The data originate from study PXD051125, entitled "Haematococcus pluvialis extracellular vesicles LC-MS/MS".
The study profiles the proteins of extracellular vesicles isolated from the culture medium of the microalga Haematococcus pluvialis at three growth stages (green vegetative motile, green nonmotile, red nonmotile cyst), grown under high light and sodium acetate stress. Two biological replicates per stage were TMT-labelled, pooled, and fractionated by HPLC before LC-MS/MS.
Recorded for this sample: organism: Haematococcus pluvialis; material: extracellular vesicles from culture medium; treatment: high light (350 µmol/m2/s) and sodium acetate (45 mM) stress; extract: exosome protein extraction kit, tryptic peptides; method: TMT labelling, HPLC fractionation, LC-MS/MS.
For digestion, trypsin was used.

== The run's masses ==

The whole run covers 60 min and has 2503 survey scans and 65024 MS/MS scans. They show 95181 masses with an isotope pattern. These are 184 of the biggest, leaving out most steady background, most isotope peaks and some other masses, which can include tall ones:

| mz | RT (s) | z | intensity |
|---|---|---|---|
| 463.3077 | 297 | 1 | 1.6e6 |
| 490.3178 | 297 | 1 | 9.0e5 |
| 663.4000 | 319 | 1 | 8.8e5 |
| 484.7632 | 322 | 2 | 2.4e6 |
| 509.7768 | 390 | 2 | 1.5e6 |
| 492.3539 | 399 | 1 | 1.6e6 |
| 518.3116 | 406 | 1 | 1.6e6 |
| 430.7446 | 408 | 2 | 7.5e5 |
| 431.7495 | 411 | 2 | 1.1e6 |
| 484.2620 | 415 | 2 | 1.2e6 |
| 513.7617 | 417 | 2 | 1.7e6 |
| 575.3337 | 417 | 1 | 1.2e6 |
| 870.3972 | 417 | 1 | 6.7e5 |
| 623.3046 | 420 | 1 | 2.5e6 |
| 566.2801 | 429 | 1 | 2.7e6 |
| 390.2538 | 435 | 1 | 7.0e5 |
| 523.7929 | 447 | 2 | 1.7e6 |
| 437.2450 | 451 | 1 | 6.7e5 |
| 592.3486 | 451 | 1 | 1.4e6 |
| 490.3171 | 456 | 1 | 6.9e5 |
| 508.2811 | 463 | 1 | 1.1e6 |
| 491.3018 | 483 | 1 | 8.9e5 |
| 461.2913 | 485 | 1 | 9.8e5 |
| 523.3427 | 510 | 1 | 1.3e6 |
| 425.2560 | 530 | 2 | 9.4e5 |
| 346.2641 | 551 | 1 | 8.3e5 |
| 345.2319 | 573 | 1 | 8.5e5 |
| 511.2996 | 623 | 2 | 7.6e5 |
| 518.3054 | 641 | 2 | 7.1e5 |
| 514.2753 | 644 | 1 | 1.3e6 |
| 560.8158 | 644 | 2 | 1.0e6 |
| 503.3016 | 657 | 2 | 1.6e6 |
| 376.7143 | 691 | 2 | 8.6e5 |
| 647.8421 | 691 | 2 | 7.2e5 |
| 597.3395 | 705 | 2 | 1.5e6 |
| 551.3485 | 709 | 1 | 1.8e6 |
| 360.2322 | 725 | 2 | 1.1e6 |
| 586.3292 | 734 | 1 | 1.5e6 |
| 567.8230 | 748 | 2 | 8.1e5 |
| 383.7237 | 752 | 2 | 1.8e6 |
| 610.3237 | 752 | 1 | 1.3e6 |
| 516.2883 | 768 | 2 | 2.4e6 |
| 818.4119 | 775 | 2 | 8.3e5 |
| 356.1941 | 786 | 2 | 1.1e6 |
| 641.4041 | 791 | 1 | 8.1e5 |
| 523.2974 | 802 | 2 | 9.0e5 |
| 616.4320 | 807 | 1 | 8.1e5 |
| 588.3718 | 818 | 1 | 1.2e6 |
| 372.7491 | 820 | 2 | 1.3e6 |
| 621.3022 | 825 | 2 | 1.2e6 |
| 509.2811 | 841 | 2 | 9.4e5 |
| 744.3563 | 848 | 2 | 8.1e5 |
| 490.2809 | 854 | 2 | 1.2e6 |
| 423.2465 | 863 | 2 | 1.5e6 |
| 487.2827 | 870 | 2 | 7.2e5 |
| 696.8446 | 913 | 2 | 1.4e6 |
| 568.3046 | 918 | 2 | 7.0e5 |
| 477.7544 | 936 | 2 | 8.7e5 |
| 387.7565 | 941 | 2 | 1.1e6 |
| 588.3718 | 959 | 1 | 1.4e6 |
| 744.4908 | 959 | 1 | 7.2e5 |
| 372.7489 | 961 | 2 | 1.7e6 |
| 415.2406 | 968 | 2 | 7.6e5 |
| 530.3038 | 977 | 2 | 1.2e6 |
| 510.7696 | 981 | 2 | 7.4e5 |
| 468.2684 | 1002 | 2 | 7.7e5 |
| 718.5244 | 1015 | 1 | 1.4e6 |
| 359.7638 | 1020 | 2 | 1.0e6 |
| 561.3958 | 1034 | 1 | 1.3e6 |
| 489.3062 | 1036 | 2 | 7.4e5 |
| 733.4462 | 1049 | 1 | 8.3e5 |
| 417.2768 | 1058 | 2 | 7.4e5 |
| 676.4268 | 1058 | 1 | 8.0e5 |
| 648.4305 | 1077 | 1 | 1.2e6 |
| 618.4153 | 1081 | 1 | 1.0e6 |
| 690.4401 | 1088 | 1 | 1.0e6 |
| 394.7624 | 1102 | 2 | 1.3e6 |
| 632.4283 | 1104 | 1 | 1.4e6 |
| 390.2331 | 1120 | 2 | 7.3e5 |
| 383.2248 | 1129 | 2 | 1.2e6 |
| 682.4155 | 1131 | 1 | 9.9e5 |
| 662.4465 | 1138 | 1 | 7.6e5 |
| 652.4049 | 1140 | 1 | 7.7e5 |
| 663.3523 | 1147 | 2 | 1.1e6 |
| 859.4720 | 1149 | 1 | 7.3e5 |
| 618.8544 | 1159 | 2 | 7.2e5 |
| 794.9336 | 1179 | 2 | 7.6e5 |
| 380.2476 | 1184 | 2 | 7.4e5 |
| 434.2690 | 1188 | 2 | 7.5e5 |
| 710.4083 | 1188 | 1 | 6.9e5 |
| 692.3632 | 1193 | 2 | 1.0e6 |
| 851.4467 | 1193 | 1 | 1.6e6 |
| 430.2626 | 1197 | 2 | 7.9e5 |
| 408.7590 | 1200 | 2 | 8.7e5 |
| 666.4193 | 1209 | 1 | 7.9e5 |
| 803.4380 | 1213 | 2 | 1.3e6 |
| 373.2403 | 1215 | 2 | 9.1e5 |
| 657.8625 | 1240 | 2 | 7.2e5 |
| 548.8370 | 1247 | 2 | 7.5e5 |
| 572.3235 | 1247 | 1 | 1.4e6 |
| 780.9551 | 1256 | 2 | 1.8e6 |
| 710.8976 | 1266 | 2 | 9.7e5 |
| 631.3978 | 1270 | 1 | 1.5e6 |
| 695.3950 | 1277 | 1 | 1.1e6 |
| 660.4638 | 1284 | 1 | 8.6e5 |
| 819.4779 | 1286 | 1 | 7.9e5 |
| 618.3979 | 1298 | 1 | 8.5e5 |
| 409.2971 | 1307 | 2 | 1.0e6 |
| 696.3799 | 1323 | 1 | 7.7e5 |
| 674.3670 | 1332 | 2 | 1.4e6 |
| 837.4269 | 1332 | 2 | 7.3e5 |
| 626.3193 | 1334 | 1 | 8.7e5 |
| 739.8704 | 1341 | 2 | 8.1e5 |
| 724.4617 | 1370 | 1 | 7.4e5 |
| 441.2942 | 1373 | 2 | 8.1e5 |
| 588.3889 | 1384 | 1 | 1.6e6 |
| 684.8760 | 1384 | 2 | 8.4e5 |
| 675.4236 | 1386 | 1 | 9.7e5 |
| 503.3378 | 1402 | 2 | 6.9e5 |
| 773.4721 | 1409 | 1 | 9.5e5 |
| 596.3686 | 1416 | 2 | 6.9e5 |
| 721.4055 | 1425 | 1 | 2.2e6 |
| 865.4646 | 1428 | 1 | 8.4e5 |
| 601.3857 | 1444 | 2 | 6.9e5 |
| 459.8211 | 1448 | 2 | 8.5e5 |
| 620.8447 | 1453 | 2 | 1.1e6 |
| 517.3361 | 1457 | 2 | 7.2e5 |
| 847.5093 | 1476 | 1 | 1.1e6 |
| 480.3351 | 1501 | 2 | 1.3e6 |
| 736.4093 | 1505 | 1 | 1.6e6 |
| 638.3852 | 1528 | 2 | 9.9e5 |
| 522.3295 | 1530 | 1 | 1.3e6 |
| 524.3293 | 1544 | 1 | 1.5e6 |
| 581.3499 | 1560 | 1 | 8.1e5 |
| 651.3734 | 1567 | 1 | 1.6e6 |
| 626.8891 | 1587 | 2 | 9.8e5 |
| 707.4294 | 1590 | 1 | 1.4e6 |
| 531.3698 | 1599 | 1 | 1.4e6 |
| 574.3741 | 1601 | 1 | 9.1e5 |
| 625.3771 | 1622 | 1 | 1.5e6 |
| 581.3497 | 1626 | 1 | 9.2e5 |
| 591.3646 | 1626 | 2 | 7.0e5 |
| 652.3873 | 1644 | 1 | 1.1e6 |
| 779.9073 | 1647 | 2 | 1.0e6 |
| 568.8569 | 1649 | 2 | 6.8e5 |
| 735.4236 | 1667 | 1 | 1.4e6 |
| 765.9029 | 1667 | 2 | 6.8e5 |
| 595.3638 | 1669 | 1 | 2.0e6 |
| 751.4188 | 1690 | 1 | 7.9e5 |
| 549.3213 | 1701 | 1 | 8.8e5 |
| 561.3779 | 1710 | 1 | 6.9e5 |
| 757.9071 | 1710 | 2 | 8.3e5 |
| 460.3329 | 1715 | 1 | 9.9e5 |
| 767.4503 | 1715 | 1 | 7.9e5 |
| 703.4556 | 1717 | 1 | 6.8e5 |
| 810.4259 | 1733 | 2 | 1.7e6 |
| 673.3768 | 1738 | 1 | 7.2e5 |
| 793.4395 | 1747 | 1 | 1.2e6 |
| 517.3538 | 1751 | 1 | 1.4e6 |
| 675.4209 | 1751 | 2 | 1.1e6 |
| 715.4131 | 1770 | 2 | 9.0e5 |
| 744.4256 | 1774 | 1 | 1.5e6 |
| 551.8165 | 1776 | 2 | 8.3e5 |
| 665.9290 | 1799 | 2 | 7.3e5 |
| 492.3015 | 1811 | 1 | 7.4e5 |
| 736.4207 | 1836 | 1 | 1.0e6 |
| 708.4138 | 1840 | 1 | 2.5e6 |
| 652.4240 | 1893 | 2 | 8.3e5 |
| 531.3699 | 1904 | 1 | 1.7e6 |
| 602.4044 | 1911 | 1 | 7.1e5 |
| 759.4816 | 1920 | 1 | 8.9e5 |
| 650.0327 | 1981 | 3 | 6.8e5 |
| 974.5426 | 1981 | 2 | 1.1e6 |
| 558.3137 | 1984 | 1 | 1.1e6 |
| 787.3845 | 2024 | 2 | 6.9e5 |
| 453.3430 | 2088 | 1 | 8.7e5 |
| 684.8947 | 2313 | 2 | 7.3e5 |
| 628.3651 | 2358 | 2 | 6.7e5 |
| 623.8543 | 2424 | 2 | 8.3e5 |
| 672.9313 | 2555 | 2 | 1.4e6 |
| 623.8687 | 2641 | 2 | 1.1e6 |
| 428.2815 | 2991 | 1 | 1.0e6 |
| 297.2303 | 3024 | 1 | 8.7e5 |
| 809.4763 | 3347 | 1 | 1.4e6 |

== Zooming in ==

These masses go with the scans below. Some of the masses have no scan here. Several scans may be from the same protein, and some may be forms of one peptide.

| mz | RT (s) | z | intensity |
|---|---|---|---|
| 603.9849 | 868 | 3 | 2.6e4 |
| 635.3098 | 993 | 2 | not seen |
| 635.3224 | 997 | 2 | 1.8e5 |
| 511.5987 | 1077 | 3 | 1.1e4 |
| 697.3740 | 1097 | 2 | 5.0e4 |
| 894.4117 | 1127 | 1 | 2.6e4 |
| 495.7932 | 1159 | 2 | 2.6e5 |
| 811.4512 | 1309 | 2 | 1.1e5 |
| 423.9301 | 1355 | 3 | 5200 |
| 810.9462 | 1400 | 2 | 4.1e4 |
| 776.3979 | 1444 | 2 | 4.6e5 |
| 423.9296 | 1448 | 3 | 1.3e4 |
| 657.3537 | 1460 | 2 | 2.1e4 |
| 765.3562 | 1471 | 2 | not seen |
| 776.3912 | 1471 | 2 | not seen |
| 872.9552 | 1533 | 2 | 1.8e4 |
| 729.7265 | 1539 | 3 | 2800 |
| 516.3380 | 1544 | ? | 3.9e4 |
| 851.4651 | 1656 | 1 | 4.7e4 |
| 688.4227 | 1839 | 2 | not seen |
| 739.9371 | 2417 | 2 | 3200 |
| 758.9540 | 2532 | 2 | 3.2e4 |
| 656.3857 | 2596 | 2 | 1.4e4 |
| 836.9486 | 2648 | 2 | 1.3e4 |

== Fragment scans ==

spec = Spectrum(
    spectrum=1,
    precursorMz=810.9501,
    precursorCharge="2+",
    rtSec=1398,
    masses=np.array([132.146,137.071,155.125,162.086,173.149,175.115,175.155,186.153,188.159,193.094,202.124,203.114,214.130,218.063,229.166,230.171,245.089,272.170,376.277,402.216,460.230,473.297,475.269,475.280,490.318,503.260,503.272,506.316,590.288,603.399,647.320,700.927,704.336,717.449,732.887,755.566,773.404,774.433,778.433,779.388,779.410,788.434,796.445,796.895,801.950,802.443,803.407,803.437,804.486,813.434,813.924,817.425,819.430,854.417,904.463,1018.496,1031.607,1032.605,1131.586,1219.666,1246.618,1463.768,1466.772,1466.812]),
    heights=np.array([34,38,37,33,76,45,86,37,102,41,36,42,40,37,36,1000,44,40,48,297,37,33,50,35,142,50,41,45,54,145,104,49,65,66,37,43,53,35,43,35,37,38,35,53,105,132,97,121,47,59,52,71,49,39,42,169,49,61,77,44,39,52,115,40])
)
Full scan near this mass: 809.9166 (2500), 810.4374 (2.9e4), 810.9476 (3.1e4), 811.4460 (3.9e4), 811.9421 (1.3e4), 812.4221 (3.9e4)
Identified fragments:
376.277	y1 +K(tmt)
490.318	y2 +N
603.399	y3 +I
717.449	y4 +N
804.486	y5 +S
1031.607	y8 +GGL
1219.666	y10 +TS
402.216	b2 +(tmt)-GD
503.272	b3 +T
590.288	b4 +S
647.320	b5 +G
704.336	b6 +G
817.425	b7 +L
904.463	b8 +S
1018.496	b9 +N
1131.586	b10 +I
473.297	y2-NH3
475.269	a3
801.950	precursor-H2O^2+
802.443	precursor-NH3^2+
230.171	whole tag
1032.605	y8 isotope
Peptide: (tmt)-GDTSGGLSNINK(tmt)
How sure: 99%
From: PAS domain-containing protein (HaLaN_13835, A0A699Z6P2, Haematococcus lacustris)

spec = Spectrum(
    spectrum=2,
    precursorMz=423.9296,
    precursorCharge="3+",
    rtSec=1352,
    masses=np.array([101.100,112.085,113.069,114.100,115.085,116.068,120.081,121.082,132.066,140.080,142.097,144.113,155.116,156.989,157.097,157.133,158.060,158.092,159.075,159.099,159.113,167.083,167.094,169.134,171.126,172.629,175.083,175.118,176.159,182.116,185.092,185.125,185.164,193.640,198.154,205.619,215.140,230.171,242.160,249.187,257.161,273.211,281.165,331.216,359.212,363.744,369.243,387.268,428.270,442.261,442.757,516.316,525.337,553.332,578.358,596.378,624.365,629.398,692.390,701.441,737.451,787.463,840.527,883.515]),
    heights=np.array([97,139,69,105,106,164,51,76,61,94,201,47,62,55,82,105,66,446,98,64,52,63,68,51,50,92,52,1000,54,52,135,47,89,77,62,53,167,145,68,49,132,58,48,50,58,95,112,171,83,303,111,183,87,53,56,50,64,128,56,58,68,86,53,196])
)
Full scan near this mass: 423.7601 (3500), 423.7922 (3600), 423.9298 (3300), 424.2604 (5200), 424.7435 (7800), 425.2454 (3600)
Identified fragments:
175.118	y1 +R
387.268	y3 +LV
516.316	y4 +E
629.398	y5 +L
787.463	y7 +SA
442.757	y8^2+ +P
193.640	b1^2+ +(tmt)-R
242.160	b2^2+ +P
883.515	b6
442.261	b6^2+
158.092	y1-NH3
257.161	y2-NH3
553.332	b3-NH3
624.365	b4-NH3
737.451	b5-NH3
157.097	int. PS-CO
159.075	int. SA
185.092	int. PS
112.085	immonium R-NH3
Peptide: (tmt)-RPSALELVR
How sure: 98%
From: Protein kinase domain-containing protein (HaLaN_31340, A0A6A0AJC9, Haematococcus lacustris)

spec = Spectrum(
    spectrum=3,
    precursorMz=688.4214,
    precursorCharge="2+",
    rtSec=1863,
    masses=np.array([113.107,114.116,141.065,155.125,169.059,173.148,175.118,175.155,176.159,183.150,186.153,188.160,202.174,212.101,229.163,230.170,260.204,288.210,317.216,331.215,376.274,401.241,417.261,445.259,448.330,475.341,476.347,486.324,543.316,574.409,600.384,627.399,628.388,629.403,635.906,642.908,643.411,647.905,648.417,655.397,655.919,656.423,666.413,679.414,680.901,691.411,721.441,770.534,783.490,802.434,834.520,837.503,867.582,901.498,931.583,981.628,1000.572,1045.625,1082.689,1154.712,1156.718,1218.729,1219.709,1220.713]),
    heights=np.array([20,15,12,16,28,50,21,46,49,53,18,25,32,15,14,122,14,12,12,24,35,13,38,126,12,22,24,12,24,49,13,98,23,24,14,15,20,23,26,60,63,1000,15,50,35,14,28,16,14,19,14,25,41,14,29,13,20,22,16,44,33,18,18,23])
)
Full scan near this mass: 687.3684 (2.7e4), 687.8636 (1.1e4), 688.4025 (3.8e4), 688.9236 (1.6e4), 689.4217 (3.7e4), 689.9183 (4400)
Identified fragments:
376.274	y1 +K(tmt)
475.341	y2 +V
574.409	y3 +V
721.441	y4 +M(ox)
834.520	y5 +I
931.583	y6 +P
1045.625	y7 +N
331.215	b1 +(tmt)-T
445.259	b2 +N
655.397	b4 +PI
802.434	b5 +M(ox)
901.498	b6 +V
1000.572	b7 +V
770.534	y5-CH4SO
867.582	y6-CH4SO
981.628	y7-CH4SO
837.503	b6-CH4SO
417.261	a2
627.399	a4
656.423	precursor-CH4SO^2+
679.414	precursor-H2O^2+
230.170	whole tag
Peptide: (tmt)-TNPIM(ox)VVK(tmt)
How sure: 99%
From: Arogenate dehydratase (HaLaN_06368, A0A699YLR5, Haematococcus lacustris)

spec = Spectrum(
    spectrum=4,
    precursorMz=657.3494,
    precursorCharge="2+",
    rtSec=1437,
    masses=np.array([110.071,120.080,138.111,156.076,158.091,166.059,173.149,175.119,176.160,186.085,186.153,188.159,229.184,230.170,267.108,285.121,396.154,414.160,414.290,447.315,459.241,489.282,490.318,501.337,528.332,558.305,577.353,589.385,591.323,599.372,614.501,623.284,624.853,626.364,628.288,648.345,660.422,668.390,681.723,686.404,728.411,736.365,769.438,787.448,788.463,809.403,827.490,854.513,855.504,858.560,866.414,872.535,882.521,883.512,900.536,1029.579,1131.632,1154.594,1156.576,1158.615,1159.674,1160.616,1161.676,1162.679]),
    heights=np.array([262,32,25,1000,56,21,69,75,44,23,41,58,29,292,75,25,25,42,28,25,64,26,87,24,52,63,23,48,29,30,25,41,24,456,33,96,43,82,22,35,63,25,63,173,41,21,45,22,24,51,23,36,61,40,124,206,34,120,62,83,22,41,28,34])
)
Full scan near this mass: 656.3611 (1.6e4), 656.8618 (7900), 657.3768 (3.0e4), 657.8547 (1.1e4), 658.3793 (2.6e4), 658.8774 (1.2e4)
Identified fragments:
156.076	y1 +H
285.121	y2 +E
414.160	y3 +E
628.288	y5 +TL
414.290	b2 +(tmt)-LA
528.332	b3 +N
599.372	b4 +A
686.404	b5 +S
787.448	b6 +T
900.536	b7 +L
1029.579	b8 +E
1158.615	b9 +E
267.108	y2-H2O
396.154	y3-H2O
668.390	b5-H2O
769.438	b6-H2O
882.521	b7-H2O
883.512	b7-NH3
872.535	a7
648.345	precursor-H2O^2+
158.091	int. AN-CO
186.085	int. AN
110.071	immonium H
230.170	whole tag
Peptide: (tmt)-LANASTLEEH
How sure: 99%
From: Uncharacterized protein (HaLaN_13955, A0A699ZNA9, Haematococcus lacustris)

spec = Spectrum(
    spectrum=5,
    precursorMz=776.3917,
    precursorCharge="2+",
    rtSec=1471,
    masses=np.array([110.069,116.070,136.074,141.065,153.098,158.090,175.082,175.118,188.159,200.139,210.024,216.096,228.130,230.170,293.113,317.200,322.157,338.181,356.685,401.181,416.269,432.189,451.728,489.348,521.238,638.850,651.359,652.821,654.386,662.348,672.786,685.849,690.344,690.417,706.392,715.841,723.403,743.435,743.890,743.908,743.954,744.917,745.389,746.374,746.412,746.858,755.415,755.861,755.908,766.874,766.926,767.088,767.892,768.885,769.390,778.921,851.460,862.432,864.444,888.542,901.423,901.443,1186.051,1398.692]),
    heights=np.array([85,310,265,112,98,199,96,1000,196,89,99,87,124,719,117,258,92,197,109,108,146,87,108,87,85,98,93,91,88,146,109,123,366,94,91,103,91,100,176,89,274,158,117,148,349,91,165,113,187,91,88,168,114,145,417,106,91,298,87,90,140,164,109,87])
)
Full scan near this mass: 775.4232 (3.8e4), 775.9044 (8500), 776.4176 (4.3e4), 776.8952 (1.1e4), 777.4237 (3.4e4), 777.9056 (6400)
Identified fragments:
175.118	y1 +R
338.181	y2 +Y
862.432	y7
317.200	b1 +(tmt)-S
416.269	b2 +V
690.344	b4 +C(cam)N
901.443	b6 +PN
158.090	y1-NH3
521.238	y4-NH3
769.390	b5-H2O
662.348	a4
767.892	precursor-NH3^2+
136.074	immonium Y
230.170	whole tag
Peptide: (tmt)-SVC(cam)NPNLAEYR
How sure: 99%
From: Uncharacterized protein (HaLaN_27994, A0A6A0A9D6, Haematococcus lacustris)

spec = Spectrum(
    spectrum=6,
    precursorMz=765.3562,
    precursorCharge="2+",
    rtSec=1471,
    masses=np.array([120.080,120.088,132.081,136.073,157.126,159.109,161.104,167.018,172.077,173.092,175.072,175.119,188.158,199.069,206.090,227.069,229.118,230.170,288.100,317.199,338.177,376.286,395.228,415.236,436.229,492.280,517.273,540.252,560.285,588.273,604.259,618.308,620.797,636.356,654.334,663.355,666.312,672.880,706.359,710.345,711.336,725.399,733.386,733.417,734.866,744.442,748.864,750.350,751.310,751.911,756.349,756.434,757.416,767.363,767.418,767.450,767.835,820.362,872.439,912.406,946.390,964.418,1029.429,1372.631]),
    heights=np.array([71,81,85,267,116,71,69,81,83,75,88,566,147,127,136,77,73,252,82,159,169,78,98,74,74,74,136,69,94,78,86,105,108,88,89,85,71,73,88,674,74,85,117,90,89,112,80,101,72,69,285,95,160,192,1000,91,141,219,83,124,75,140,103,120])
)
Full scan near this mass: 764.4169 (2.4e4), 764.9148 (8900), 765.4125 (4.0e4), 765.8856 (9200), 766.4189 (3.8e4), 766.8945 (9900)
Identified fragments:
175.119	y1 +R
338.177	y2 +Y
710.345	y6
912.406	y8 +SD
317.199	b1 +(tmt)-S
618.308	b3 +WD
820.362	b5 +SD
964.418	b7 +SG
756.349	precursor-H2O^2+
136.073	immonium Y
230.170	whole tag
Peptide: (tmt)-SWDSDSGVEYR
How sure: 99%
From: WD_REPEATS_REGION domain-containing protein (HaLaN_20534, A0A699ZPB8, Haematococcus lacustris)

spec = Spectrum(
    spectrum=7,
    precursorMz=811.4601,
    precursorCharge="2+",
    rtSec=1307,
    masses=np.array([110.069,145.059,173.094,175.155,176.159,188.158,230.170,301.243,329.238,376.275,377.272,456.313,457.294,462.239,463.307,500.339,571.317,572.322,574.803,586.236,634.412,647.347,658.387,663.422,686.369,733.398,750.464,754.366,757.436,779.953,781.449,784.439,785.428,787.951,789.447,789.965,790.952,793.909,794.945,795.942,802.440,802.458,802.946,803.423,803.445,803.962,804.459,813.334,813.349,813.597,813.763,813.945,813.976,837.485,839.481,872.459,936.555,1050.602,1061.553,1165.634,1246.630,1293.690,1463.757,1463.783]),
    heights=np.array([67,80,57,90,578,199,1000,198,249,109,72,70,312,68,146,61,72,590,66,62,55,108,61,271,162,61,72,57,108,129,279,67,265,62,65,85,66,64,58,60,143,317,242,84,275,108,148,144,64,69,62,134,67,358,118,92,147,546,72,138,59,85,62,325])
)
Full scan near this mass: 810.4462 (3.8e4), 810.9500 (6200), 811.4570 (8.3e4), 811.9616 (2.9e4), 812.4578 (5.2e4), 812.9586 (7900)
Identified fragments:
376.275	y1 +K(tmt)
463.307	y2 +S
663.422	y4 +TV
750.464	y5 +S
837.485	y6 +S
936.555	y7 +V
1050.602	y8 +N
1165.634	y9 +D
1293.690	y10 +Q
647.347	y10^2+
329.238	b1 +(tmt)-V
457.294	b2 +Q
572.322	b3 +D
686.369	b4 +N
785.428	b5 +V
872.459	b6 +S
1246.630	b10
574.803	y9-NH3^2+
301.243	a1
757.436	a5
802.458	precursor-H2O^2+
802.946	precursor-NH3^2+
230.170	whole tag
803.445	precursor-NH3^2+ isotope
Peptide: (tmt)-VQDNVSSTVSK(tmt)
How sure: 99%
From: Uncharacterized protein (HaLaN_13955, A0A699ZNA9, Haematococcus lacustris)

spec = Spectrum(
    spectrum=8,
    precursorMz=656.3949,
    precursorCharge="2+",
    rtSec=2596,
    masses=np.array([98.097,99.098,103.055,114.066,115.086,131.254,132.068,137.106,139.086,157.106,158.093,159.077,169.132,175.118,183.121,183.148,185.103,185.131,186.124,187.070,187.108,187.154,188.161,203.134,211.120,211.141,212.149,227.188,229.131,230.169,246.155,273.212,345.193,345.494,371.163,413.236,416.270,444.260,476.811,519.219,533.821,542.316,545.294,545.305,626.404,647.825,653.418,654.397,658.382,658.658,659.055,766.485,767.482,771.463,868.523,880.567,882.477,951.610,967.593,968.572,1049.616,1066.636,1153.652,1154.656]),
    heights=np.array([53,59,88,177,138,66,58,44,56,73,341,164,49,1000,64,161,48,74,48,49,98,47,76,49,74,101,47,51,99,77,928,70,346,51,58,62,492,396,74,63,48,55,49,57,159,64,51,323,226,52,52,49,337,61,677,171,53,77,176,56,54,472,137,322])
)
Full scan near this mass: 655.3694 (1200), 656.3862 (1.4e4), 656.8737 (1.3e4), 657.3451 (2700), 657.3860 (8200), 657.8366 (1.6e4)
Identified fragments:
175.118	y1 +R
246.155	y2 +A
545.305	y5 +LAD
658.382	y6 +L
771.463	y7 +I
868.523	y8 +P
967.593	y9 +V
345.193	b1 +(tmt)-D
444.260	b2 +V
654.397	b4 +PI
767.482	b5 +L
880.567	b6 +L
951.610	b7 +A
1066.636	b8 +D
157.106	y1-H2O
158.093	y1-NH3
229.131	y2-NH3
416.270	a2
626.404	a4
159.077	int. AD-CO
183.148	int. PI-CO
187.070	int. AD
211.141	int. PI
413.236	int. LLAD
230.169	whole tag
Peptide: (tmt)-DVPILLADAR
How sure: 99%
From: Golgi SNAP receptor complex member 1-2 (HaLaN_18005, A0A699ZQZ5, Haematococcus lacustris)

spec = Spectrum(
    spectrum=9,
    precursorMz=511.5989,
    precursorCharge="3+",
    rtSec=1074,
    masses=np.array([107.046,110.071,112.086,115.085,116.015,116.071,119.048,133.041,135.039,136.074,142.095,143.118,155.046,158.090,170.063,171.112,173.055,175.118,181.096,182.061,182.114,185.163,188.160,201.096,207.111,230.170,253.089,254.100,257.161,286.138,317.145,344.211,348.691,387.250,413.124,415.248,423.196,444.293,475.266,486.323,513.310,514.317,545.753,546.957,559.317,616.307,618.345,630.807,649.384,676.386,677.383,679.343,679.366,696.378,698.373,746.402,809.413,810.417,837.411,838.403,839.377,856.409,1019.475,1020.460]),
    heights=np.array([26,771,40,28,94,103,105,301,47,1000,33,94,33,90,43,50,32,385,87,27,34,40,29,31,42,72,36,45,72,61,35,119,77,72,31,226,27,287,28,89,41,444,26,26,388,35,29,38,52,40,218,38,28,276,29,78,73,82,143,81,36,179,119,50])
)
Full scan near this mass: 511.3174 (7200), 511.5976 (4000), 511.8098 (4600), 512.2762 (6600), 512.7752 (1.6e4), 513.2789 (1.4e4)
Identified fragments:
175.118	y1 +R
444.293	y4 +GLV
559.317	y5 +D
696.378	y6 +H
348.691	y6^2+
856.409	y7 +C(cam)
1019.475	y8 +Y
344.211	b1 +(tmt)-N
415.248	b2 +A
514.317	b3 +V
677.383	b4 +Y
837.411	b5 +C(cam)
158.090	y1-NH3
257.161	y2-NH3
679.343	y6-NH3
838.403	y7-H2O
839.377	y7-NH3
387.250	a2
486.323	a3
649.384	a4
809.413	a5
143.118	int. AV-CO
171.112	int. AV
173.055	int. DG
286.138	int. DGL
413.124	int. C(cam)HD
423.196	int. HDGL
110.071	immonium H
112.086	immonium R-NH3
133.041	immonium C(cam)
136.074	immonium Y
230.170	whole tag
Peptide: (tmt)-NAVYC(cam)HDGLVR
How sure: 99%
From: WD_REPEATS_REGION domain-containing protein (HaLaN_20534, A0A699ZPB8, Haematococcus lacustris)

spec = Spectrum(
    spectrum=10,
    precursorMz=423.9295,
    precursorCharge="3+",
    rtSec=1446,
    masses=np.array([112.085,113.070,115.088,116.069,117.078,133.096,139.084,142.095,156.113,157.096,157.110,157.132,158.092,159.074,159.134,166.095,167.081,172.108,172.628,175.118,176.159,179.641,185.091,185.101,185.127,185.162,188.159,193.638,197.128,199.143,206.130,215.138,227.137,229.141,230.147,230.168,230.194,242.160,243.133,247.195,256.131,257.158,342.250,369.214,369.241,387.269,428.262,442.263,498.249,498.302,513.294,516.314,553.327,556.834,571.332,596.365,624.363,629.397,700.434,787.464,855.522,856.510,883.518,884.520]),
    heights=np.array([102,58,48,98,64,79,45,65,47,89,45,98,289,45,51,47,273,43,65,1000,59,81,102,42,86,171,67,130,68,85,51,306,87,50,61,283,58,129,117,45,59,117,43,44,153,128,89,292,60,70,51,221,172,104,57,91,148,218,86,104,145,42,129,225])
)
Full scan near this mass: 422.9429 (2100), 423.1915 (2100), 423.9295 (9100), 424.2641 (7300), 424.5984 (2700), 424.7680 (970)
Same precursor as scan 2, but 2 min later. Recurring here: that scan's b1^2+, b6, b6^2+, y1, y3, y4, y5 and y7.
Identified fragments:
175.118	y1 +R
387.269	y3 +LV
516.314	y4 +E
629.397	y5 +L
700.434	y6 +A
787.464	y7 +S
884.520	y8 +P
193.638	b1^2+ +(tmt)-R
883.518	b6
442.263	b6^2+
158.092	y1-NH3
257.158	y2-NH3
498.302	y4-H2O
553.327	b3-NH3
624.363	b4-NH3
855.522	a6
157.096	int. PS-CO
157.132	int. AL-CO
159.074	int. SA
167.081	int. PS-H2O
185.091	int. PS
185.127	int. AL
215.138	int. LE-CO
243.133	int. LE
256.131	int. PSA
369.214	int. PSAL
112.085	immonium R-NH3
230.168	whole tag
Peptide: (tmt)-RPSALELVR
How sure: 99%
From: Protein kinase domain-containing protein (HaLaN_31340, A0A6A0AJC9, Haematococcus lacustris)

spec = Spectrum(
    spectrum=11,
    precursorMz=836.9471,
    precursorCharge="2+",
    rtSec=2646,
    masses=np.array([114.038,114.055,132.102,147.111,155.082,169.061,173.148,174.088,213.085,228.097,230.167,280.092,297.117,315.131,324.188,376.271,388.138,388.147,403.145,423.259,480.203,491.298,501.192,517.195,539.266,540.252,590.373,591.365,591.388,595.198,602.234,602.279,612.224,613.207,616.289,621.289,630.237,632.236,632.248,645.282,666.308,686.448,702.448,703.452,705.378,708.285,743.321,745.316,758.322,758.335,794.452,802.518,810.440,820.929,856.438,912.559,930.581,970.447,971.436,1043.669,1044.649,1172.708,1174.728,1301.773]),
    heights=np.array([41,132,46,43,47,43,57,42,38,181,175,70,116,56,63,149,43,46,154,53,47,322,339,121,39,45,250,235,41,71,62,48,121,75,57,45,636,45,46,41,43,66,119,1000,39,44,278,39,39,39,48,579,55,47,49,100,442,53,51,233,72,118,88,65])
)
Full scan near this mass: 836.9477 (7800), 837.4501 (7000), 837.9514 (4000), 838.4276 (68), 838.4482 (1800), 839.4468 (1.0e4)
Identified fragments:
376.271	y1 +K(tmt)
491.298	y2 +D
590.373	y3 +V
703.452	y4 +I
802.518	y5 +V
930.581	y6 +Q
1043.669	y7 +L
1172.708	y8 +E
1301.773	y9 +E
114.055	b1 +(ac)-A
228.097	b2 +N
315.131	b3 +S
501.192	b5 +GE
630.237	b6 +E
743.321	b7 +L
970.447	b9 +QV
912.559	y6-H2O
297.117	b3-H2O
612.224	b6-H2O
613.207	b6-NH3
388.147	int. NSGE
403.145	int. SGEE
Peptide: (ac)-ANSGEELQVIVDK(tmt)
How sure: 99%
From: ABC transporter domain-containing protein (HaLaN_24415, A0A6A0A3C8, Haematococcus lacustris)

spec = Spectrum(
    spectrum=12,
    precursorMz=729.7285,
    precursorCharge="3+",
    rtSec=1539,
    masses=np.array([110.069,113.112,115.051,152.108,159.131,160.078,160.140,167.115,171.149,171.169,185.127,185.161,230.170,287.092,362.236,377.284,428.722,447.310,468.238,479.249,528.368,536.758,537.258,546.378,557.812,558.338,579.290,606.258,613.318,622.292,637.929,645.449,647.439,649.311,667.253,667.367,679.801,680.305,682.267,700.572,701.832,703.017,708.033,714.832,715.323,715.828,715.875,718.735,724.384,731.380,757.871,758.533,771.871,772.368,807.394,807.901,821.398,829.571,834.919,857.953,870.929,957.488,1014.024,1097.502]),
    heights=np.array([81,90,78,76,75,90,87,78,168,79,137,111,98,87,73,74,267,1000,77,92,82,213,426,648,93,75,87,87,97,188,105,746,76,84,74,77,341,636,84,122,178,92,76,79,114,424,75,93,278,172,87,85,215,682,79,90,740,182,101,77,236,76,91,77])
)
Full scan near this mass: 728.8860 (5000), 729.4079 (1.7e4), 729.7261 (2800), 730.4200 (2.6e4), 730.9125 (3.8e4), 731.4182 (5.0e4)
Identified fragments:
447.310	y2 +AK(tmt)
546.378	y3 +V
645.449	y4 +V
758.533	y5 +L
829.571	y6 +A
558.338	y9^2+ +GND
428.722	b5^2+
957.488	b6 +T
479.249	b6^2+
536.758	b7^2+ +D
622.292	b9^2+ +GN
679.801	b10^2+ +D
715.323	b11^2+ +A
771.871	b12^2+ +L
821.398	b13^2+ +V
870.929	b14^2+ +V
528.368	y3-H2O
613.318	b3-NH3
185.127	int. AL
230.170	whole tag
Peptide: (tmt)-RDEPETDGNDALVVAK(tmt)
How sure: 99%
From: WD_REPEATS_REGION domain-containing protein (HaLaN_12500, A0A699ZB86, Haematococcus lacustris)

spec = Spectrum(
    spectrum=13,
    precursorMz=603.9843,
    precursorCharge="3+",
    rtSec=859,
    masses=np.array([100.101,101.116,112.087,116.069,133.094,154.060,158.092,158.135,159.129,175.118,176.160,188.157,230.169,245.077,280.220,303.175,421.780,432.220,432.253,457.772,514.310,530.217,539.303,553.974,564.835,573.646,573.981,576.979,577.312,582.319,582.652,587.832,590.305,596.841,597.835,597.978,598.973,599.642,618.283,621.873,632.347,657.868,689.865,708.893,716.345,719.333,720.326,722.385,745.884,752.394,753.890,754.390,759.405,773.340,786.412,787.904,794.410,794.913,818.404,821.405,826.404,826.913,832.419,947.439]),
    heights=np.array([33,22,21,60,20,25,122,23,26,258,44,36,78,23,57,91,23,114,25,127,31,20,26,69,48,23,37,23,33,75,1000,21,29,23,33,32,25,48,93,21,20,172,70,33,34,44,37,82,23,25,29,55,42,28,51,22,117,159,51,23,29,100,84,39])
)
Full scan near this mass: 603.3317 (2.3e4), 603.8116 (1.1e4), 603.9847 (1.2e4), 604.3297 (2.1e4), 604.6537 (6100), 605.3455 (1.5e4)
Identified fragments:
175.118	y1 +R
303.175	y2 +Q
432.220	y3 +E
618.283	y5 +AD
719.333	y6 +T
832.419	y7 +L
947.439	y8 +D
432.253	b3^2+ +(tmt)-K(tmt)M(ox)E
596.841	b6^2+ +DLT
632.347	b7^2+ +A
689.865	b8^2+ +D
754.390	b9^2+ +E
818.404	b10^2+ +Q
158.092	y1-NH3
530.217	y4-NH3
587.832	b6-H2O^2+
745.884	b9-NH3^2+
582.652	precursor-CH4SO^3+
597.978	precursor-H2O^3+
112.087	immonium R-NH3
230.169	whole tag
Peptide: (tmt)-K(tmt)M(ox)EDLTADEQR
How sure: 99%
From: Nucleolar GTP-binding protein 1 (HaLaN_16328, A0A699Z9P6, Haematococcus lacustris)

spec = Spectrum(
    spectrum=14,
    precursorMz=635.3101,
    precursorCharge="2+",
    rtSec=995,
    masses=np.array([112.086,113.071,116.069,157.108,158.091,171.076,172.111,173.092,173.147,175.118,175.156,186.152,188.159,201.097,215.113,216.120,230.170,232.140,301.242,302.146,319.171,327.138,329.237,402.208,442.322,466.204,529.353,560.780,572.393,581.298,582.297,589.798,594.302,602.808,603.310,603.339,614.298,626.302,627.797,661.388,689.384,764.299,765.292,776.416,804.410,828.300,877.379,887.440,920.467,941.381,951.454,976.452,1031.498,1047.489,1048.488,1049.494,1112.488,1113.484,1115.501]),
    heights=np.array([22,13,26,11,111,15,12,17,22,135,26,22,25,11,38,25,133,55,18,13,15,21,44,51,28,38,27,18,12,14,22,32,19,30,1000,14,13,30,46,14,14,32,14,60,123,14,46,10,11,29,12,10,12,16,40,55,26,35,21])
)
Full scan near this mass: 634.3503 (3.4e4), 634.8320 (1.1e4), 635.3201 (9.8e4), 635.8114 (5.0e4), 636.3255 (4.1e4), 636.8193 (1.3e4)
Identified fragments:
175.118	y1 +R
232.140	y2 +G
319.171	y3 +S
466.204	y4 +M(ox)
828.300	y7 +SC(cam)D
941.381	y8 +L
329.237	b1 +(tmt)-V
442.322	b2 +L
529.353	b3 +S
689.384	b4 +C(cam)
804.410	b5 +D
951.454	b6 +M(ox)
157.108	y1-H2O
158.091	y1-NH3
215.113	y2-NH3
302.146	y3-NH3
402.208	y4-CH4SO
764.299	y7-CH4SO
877.379	y8-CH4SO
1031.498	b8-CH4SO
301.242	a1
661.388	a4
776.416	a5
603.310	precursor-CH4SO^2+
626.302	precursor-H2O^2+
112.086	immonium R-NH3
230.170	whole tag
Peptide: (tmt)-VLSC(cam)DM(ox)SGR
How sure: 99%
From: WD_REPEATS_REGION domain-containing protein (HaLaN_20534, A0A699ZPB8, Haematococcus lacustris)

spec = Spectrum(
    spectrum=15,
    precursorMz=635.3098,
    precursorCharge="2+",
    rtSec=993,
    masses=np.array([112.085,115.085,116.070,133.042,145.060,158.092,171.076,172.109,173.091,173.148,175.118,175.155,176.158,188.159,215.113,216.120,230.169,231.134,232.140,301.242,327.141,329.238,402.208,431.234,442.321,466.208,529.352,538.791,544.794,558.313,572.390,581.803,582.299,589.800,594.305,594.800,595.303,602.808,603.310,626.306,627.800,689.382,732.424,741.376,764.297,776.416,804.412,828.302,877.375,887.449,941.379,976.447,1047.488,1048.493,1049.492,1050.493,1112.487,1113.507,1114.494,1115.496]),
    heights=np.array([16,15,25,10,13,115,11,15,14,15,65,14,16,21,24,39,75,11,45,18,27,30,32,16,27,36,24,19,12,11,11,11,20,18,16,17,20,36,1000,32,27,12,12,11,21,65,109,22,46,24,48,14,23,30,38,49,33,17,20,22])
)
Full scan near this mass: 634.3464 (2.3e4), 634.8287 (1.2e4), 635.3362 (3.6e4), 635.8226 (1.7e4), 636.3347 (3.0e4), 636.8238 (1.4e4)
The same precursor as scan 14 and at about the same time. Recurring here: scan 14's b3, b4, b5, y1, y2, y4, y7 and y8.
Identified fragments:
175.118	y1 +R
232.140	y2 +G
466.208	y4 +M(ox)S
828.302	y7 +SC(cam)D
941.379	y8 +L
329.238	b1 +(tmt)-V
442.321	b2 +L
529.352	b3 +S
689.382	b4 +C(cam)
804.412	b5 +D
158.092	y1-NH3
215.113	y2-NH3
402.208	y4-CH4SO
764.297	y7-CH4SO
877.375	y8-CH4SO
887.449	b6-CH4SO
301.242	a1
776.416	a5
603.310	precursor-CH4SO^2+
626.306	precursor-H2O^2+
112.085	immonium R-NH3
133.042	immonium C(cam)
230.169	whole tag
Peptide: (tmt)-VLSC(cam)DM(ox)SGR
How sure: 99%
From: WD_REPEATS_REGION domain-containing protein (HaLaN_20534, A0A699ZPB8, Haematococcus lacustris)

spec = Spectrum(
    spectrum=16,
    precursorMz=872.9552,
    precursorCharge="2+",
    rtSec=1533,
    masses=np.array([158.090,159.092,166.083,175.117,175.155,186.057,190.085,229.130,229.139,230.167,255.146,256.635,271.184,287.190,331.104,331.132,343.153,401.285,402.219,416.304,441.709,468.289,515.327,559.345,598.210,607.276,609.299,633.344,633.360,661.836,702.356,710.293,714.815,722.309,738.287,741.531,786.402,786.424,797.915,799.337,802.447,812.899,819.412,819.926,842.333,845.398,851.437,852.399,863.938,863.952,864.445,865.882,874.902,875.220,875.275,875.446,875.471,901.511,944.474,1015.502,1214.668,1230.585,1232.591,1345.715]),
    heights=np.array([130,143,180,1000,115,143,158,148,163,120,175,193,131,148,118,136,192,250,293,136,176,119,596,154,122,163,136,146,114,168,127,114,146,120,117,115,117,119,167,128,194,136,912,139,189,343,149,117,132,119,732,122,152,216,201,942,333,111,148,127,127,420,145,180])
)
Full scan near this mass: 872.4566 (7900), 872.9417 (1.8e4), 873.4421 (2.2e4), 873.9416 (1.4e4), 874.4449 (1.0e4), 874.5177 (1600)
Identified fragments:
175.117	y1 +R
401.285	y3 +II
515.327	y4 +N
802.447	y7 +ATD
901.511	y8 +V
1214.668	y11 +QAN
287.190	b1 +(tmt)-G
402.219	b2 +D
1230.585	b10
158.090	y1-NH3
863.952	precursor-H2O^2+
864.445	precursor-NH3^2+
Peptide: (tmt)-GDEQANVATDNIIR
How sure: 99%
From: PAS domain-containing protein (HaLaN_13835, A0A699Z6P2, Haematococcus lacustris)

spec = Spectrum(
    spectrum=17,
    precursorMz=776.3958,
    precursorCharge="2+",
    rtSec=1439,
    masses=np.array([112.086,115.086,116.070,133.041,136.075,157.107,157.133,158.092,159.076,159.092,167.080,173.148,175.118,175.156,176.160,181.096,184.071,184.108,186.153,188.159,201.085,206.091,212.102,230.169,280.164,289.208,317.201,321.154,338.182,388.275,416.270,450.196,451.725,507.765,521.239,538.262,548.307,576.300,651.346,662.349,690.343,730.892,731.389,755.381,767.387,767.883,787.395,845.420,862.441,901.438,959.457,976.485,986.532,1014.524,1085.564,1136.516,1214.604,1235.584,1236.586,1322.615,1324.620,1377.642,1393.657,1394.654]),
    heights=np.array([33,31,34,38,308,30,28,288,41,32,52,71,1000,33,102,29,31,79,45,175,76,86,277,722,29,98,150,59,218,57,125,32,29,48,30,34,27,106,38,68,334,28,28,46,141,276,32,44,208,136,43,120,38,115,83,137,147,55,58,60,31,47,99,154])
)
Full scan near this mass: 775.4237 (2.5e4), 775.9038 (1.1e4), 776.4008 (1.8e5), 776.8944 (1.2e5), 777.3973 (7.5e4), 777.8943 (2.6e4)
Same precursor as scan 5. The peaks in common include that scan's b1, b2, b4, b6, y1, y2 and y7.
Identified fragments:
175.118	y1 +R
338.182	y2 +Y
538.262	y4 +AE
651.346	y5 +L
862.441	y7 +PN
976.485	y8 +N
1136.516	y9 +C(cam)
1235.584	y10 +V
317.201	b1 +(tmt)-S
416.270	b2 +V
576.300	b3 +C(cam)
690.343	b4 +N
787.395	b5 +P
901.438	b6 +N
1014.524	b7 +L
1085.564	b8 +A
1214.604	b9 +E
157.107	y1-H2O
158.092	y1-NH3
321.154	y2-NH3
450.196	y3-NH3
521.239	y4-NH3
845.420	y7-NH3
959.457	y8-NH3
289.208	a1
388.275	a2
548.307	a3
662.349	a4
986.532	a7
767.387	precursor-H2O^2+
767.883	precursor-NH3^2+
184.108	int. NP-CO
201.085	int. AE
212.102	int. NP
112.086	immonium R-NH3
133.041	immonium C(cam)
136.075	immonium Y
230.169	whole tag
1236.586	y10 isotope
Peptide: (tmt)-SVC(cam)NPNLAEYR
How sure: 99%
From: Uncharacterized protein (HaLaN_27994, A0A6A0A9D6, Haematococcus lacustris)

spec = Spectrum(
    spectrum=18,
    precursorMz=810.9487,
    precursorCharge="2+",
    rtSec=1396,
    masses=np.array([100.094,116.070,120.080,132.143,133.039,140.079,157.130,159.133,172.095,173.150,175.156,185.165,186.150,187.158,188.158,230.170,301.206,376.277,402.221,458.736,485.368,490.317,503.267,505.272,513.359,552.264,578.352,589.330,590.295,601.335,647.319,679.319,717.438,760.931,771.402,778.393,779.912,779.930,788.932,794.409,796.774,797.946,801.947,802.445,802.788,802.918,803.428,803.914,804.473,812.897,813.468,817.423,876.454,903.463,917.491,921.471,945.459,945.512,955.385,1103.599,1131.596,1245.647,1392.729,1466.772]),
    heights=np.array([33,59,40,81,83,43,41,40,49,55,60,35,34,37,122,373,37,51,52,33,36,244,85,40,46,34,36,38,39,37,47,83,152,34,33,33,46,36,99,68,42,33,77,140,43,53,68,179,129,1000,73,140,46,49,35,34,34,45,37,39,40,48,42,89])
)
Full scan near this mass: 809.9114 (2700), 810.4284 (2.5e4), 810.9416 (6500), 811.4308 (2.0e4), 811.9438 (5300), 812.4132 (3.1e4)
Same precursor as scan 1 and at about the same time. Recurring here: scan 1's b4, b5, b7, b10, y1, y2, y4 and y5.
Identified fragments:
376.277	y1 +K(tmt)
490.317	y2 +N
717.438	y4 +NI
804.473	y5 +S
402.221	b2 +(tmt)-GD
503.267	b3 +T
590.295	b4 +S
647.319	b5 +G
817.423	b7 +GL
1131.596	b10 +SNI
1245.647	b11 +N
601.335	y10-H2O^2+
801.947	precursor-H2O^2+
802.445	precursor-NH3^2+
230.170	whole tag
Peptide: (tmt)-GDTSGGLSNINK(tmt)
How sure: 99%
From: PAS domain-containing protein (HaLaN_13835, A0A699Z6P2, Haematococcus lacustris)

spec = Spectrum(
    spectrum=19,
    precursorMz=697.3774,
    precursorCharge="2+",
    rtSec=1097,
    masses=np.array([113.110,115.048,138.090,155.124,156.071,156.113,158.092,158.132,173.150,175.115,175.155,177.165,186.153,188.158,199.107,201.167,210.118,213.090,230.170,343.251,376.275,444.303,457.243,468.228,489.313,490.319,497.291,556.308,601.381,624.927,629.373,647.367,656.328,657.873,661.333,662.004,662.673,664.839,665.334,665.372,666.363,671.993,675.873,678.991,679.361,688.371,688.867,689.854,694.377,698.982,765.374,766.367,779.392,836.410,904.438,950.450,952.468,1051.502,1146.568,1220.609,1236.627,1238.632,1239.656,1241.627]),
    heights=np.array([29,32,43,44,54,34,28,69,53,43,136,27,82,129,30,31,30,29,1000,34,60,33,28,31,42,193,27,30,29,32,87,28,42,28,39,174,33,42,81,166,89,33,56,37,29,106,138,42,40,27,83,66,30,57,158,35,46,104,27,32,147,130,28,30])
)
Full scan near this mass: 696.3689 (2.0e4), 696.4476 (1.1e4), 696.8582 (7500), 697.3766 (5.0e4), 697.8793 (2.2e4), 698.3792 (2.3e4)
Identified fragments:
376.275	y1 +K(tmt)
490.319	y2 +N
765.374	y4 +C(cam)D
836.410	y5 +A
950.450	y6 +N
1051.502	y7 +T
343.251	b1 +(tmt)-L
444.303	b2 +T
629.373	b4 +NA
904.438	b6 +C(cam)D
601.381	a4
688.371	precursor-H2O^2+
688.867	precursor-NH3^2+
230.170	whole tag
Peptide: (tmt)-LTNAC(cam)DNK(tmt)
How sure: 99%
From: Uncharacterized protein (HaLaN_27994, A0A6A0A9D6, Haematococcus lacustris)

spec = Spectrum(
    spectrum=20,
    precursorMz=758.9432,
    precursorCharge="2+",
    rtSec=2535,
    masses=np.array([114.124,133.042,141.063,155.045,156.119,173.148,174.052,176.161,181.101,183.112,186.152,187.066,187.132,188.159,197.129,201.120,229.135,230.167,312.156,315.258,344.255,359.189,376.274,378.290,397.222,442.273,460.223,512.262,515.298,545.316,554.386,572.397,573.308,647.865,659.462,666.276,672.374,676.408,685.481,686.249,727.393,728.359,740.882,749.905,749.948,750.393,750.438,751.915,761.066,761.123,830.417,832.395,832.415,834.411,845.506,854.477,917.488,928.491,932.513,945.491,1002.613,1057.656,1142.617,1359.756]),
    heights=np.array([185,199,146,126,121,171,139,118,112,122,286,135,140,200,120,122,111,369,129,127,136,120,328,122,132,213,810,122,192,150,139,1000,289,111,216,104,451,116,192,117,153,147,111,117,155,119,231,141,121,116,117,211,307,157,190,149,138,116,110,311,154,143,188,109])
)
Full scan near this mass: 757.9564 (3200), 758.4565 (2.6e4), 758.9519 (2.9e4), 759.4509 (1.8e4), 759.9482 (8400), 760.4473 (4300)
Identified fragments:
376.274	y1 +K(tmt)
572.397	y3 +PV
685.481	y4 +L
845.506	y5 +C(cam)
1057.656	y7 +LV
460.223	b2 +(tmt)-DD
573.308	b3 +L
672.374	b4 +V
832.415	b5 +C(cam)
945.491	b6 +L
554.386	y3-H2O
545.316	a3
750.438	precursor-NH3^2+
133.042	immonium C(cam)
Peptide: (tmt)-DDLVC(cam)LPVK(tmt)
How sure: 99%
From: 60S ribosomal export protein NMD3 (HaLaN_14247, A0A699Z7L3, Haematococcus lacustris)

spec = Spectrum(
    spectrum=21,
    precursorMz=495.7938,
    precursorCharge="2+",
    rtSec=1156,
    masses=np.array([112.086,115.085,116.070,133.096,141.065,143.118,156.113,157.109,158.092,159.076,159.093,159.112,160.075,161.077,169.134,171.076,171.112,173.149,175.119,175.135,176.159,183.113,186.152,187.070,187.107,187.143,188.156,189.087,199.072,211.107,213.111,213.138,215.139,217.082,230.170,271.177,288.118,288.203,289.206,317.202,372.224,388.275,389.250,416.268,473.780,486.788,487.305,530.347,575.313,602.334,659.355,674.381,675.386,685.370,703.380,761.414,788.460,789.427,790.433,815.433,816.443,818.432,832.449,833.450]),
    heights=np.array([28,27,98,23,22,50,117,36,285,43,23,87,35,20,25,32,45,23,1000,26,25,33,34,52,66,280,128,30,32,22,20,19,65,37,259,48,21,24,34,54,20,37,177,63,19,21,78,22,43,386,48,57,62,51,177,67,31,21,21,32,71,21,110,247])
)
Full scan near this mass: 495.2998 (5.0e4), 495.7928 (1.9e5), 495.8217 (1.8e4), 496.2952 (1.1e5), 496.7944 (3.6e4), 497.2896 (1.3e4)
Identified fragments:
175.119	y1 +R
288.203	y2 +L
389.250	y3 +T
575.313	y5 +AD
674.381	y6 +V
317.202	b1 +(tmt)-S
416.268	b2 +V
487.305	b3 +A
602.334	b4 +D
703.380	b5 +T
157.109	y1-H2O
158.092	y1-NH3
271.177	y2-NH3
372.224	y3-NH3
685.370	b5-H2O
289.206	a1
388.275	a2
675.386	a5
486.788	precursor-H2O^2+
143.118	int. VA-CO
159.076	int. AD-CO
171.112	int. VA
187.070	int. AD
187.143	int. TL-CO
189.087	int. DT-CO
199.072	int. DT-H2O
215.139	int. TL
217.082	int. DT
288.118	int. ADT
112.086	immonium R-NH3
230.170	whole tag
159.093	y1-NH3 isotope
Peptide: (tmt)-SVADTLR
How sure: 85%
From: Uncharacterized protein (HaLaN_21736, A0A699ZMW8, Haematococcus lacustris)

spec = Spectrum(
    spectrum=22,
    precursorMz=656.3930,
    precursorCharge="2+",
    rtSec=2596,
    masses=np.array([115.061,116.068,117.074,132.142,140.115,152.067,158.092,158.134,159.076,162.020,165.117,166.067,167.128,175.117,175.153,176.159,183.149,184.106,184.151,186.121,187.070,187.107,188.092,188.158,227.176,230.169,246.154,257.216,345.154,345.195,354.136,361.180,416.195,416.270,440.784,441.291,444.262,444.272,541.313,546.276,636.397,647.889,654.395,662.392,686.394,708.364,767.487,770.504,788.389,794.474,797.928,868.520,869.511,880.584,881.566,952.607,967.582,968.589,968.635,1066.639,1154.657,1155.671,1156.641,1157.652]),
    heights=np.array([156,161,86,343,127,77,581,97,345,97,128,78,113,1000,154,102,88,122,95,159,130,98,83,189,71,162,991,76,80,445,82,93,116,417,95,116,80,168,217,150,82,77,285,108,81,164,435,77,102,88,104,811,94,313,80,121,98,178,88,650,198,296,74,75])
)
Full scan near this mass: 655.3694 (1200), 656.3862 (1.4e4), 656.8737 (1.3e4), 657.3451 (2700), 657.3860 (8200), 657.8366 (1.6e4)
Same precursor as scan 8 and at about the same time. The peaks in common include scan 8's b2, b4, b5, b8, y1, y2, y8 and y9.
Identified fragments:
175.117	y1 +R
246.154	y2 +A
361.180	y3 +D
868.520	y8
967.582	y9 +V
345.195	b1 +(tmt)-D
444.262	b2 +V
541.313	b3 +P
654.395	b4 +I
767.487	b5 +L
1066.639	b8 +LAD
158.092	y1-NH3
636.397	b4-H2O
416.270	a2
647.889	precursor-NH3^2+
159.076	int. AD-CO
187.070	int. AD
227.176	int. IL
230.169	whole tag
Peptide: (tmt)-DVPILLADAR
How sure: 99%
From: Golgi SNAP receptor complex member 1-2 (HaLaN_18005, A0A699ZQZ5, Haematococcus lacustris)

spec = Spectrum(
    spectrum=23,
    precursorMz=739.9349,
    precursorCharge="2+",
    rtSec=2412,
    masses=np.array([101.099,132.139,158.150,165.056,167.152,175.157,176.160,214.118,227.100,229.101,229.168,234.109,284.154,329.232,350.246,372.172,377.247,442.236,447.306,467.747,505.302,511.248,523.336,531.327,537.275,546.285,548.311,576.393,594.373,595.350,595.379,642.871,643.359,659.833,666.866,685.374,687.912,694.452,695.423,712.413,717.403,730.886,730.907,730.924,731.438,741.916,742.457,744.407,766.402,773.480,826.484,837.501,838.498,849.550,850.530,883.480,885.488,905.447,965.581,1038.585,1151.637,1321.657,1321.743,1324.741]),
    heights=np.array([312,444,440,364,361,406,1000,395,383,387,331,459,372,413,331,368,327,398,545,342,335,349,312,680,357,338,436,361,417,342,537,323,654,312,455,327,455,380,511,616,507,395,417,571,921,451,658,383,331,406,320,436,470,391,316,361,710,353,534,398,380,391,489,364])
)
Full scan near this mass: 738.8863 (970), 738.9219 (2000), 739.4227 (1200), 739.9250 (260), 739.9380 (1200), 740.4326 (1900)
Identified fragments: none
Peptide: unassigned

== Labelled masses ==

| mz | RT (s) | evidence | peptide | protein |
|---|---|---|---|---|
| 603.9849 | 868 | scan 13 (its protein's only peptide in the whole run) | (tmt)-K(tmt)M(ox)EDLTADEQR | Nucleolar GTP-binding protein 1 (A0A699Z9P6) (rests on one peptide) |
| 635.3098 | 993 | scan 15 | (tmt)-VLSC(cam)DM(ox)SGR | WD_REPEATS_REGION domain-containing protein (A0A699ZPB8) |
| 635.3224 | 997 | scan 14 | (tmt)-VLSC(cam)DM(ox)SGR | WD_REPEATS_REGION domain-containing protein (A0A699ZPB8) |
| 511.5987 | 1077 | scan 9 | (tmt)-NAVYC(cam)HDGLVR | WD_REPEATS_REGION domain-containing protein (A0A699ZPB8) |
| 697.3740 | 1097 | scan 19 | (tmt)-LTNAC(cam)DNK(tmt) | Uncharacterized protein (A0A6A0A9D6) |
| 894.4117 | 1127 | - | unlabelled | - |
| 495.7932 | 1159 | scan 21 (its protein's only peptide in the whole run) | (tmt)-SVADTLR | Uncharacterized protein (A0A699ZMW8) (rests on one peptide) |
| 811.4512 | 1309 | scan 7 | (tmt)-VQDNVSSTVSK(tmt) | Uncharacterized protein (A0A699ZNA9) |
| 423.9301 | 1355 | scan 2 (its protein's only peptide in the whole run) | (tmt)-RPSALELVR | Protein kinase domain-containing protein (A0A6A0AJC9) (rests on one peptide) |
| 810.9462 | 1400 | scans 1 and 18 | (tmt)-GDTSGGLSNINK(tmt) | PAS domain-containing protein (A0A699Z6P2) |
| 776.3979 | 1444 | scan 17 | (tmt)-SVC(cam)NPNLAEYR | Uncharacterized protein (A0A6A0A9D6) |
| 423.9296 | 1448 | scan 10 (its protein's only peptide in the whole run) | (tmt)-RPSALELVR | Protein kinase domain-containing protein (A0A6A0AJC9) (rests on one peptide) |
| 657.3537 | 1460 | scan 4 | (tmt)-LANASTLEEH | Uncharacterized protein (A0A699ZNA9) |
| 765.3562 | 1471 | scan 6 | (tmt)-SWDSDSGVEYR | WD_REPEATS_REGION domain-containing protein (A0A699ZPB8) |
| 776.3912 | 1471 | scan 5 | (tmt)-SVC(cam)NPNLAEYR | Uncharacterized protein (A0A6A0A9D6) |
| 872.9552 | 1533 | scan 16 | (tmt)-GDEQANVATDNIIR | PAS domain-containing protein (A0A699Z6P2) |
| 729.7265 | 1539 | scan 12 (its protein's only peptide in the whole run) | (tmt)-RDEPETDGNDALVVAK(tmt) | WD_REPEATS_REGION domain-containing protein (A0A699ZB86) (rests on one peptide) |
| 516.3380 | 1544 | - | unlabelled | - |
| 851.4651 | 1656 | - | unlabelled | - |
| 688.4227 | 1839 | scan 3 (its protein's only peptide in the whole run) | (tmt)-TNPIM(ox)VVK(tmt) | Arogenate dehydratase (A0A699YLR5) (rests on one peptide) |
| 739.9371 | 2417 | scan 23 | unlabelled | - |
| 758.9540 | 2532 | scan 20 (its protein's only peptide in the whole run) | (tmt)-DDLVC(cam)LPVK(tmt) | 60S ribosomal export protein NMD3 (A0A699Z7L3) (rests on one peptide) |
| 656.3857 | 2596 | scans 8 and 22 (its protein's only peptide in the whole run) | (tmt)-DVPILLADAR | Golgi SNAP receptor complex member 1-2 (A0A699ZQZ5) (rests on one peptide) |
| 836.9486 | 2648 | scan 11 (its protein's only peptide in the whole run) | (ac)-ANSGEELQVIVDK(tmt) | ABC transporter domain-containing protein (A0A6A0A3C8) (rests on one peptide) |

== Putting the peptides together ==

- Scans 1, 16 and 18: 2 peptides of PAS domain-containing protein (HaLaN_13835, A0A699Z6P2, Haematococcus lacustris). These scans cover residues 583-596 and 793-804 of its 920 residues.
- Scans 4 and 7: 2 peptides of Uncharacterized protein (HaLaN_13955, A0A699ZNA9, Haematococcus lacustris). These scans cover residues 27-36 and 227-237 of its 252 residues.
- Scans 5, 17 and 19: 2 peptides of Uncharacterized protein (HaLaN_27994, A0A6A0A9D6, Haematococcus lacustris). These scans cover residues 242-249 and 389-399 of its 554 residues.
- Scans 6, 9, 14 and 15: 3 peptides of WD_REPEATS_REGION domain-containing protein (HaLaN_20534, A0A699ZPB8, Haematococcus lacustris). These scans cover residues 171-181, 276-286 and 383-391 of its 1248 residues.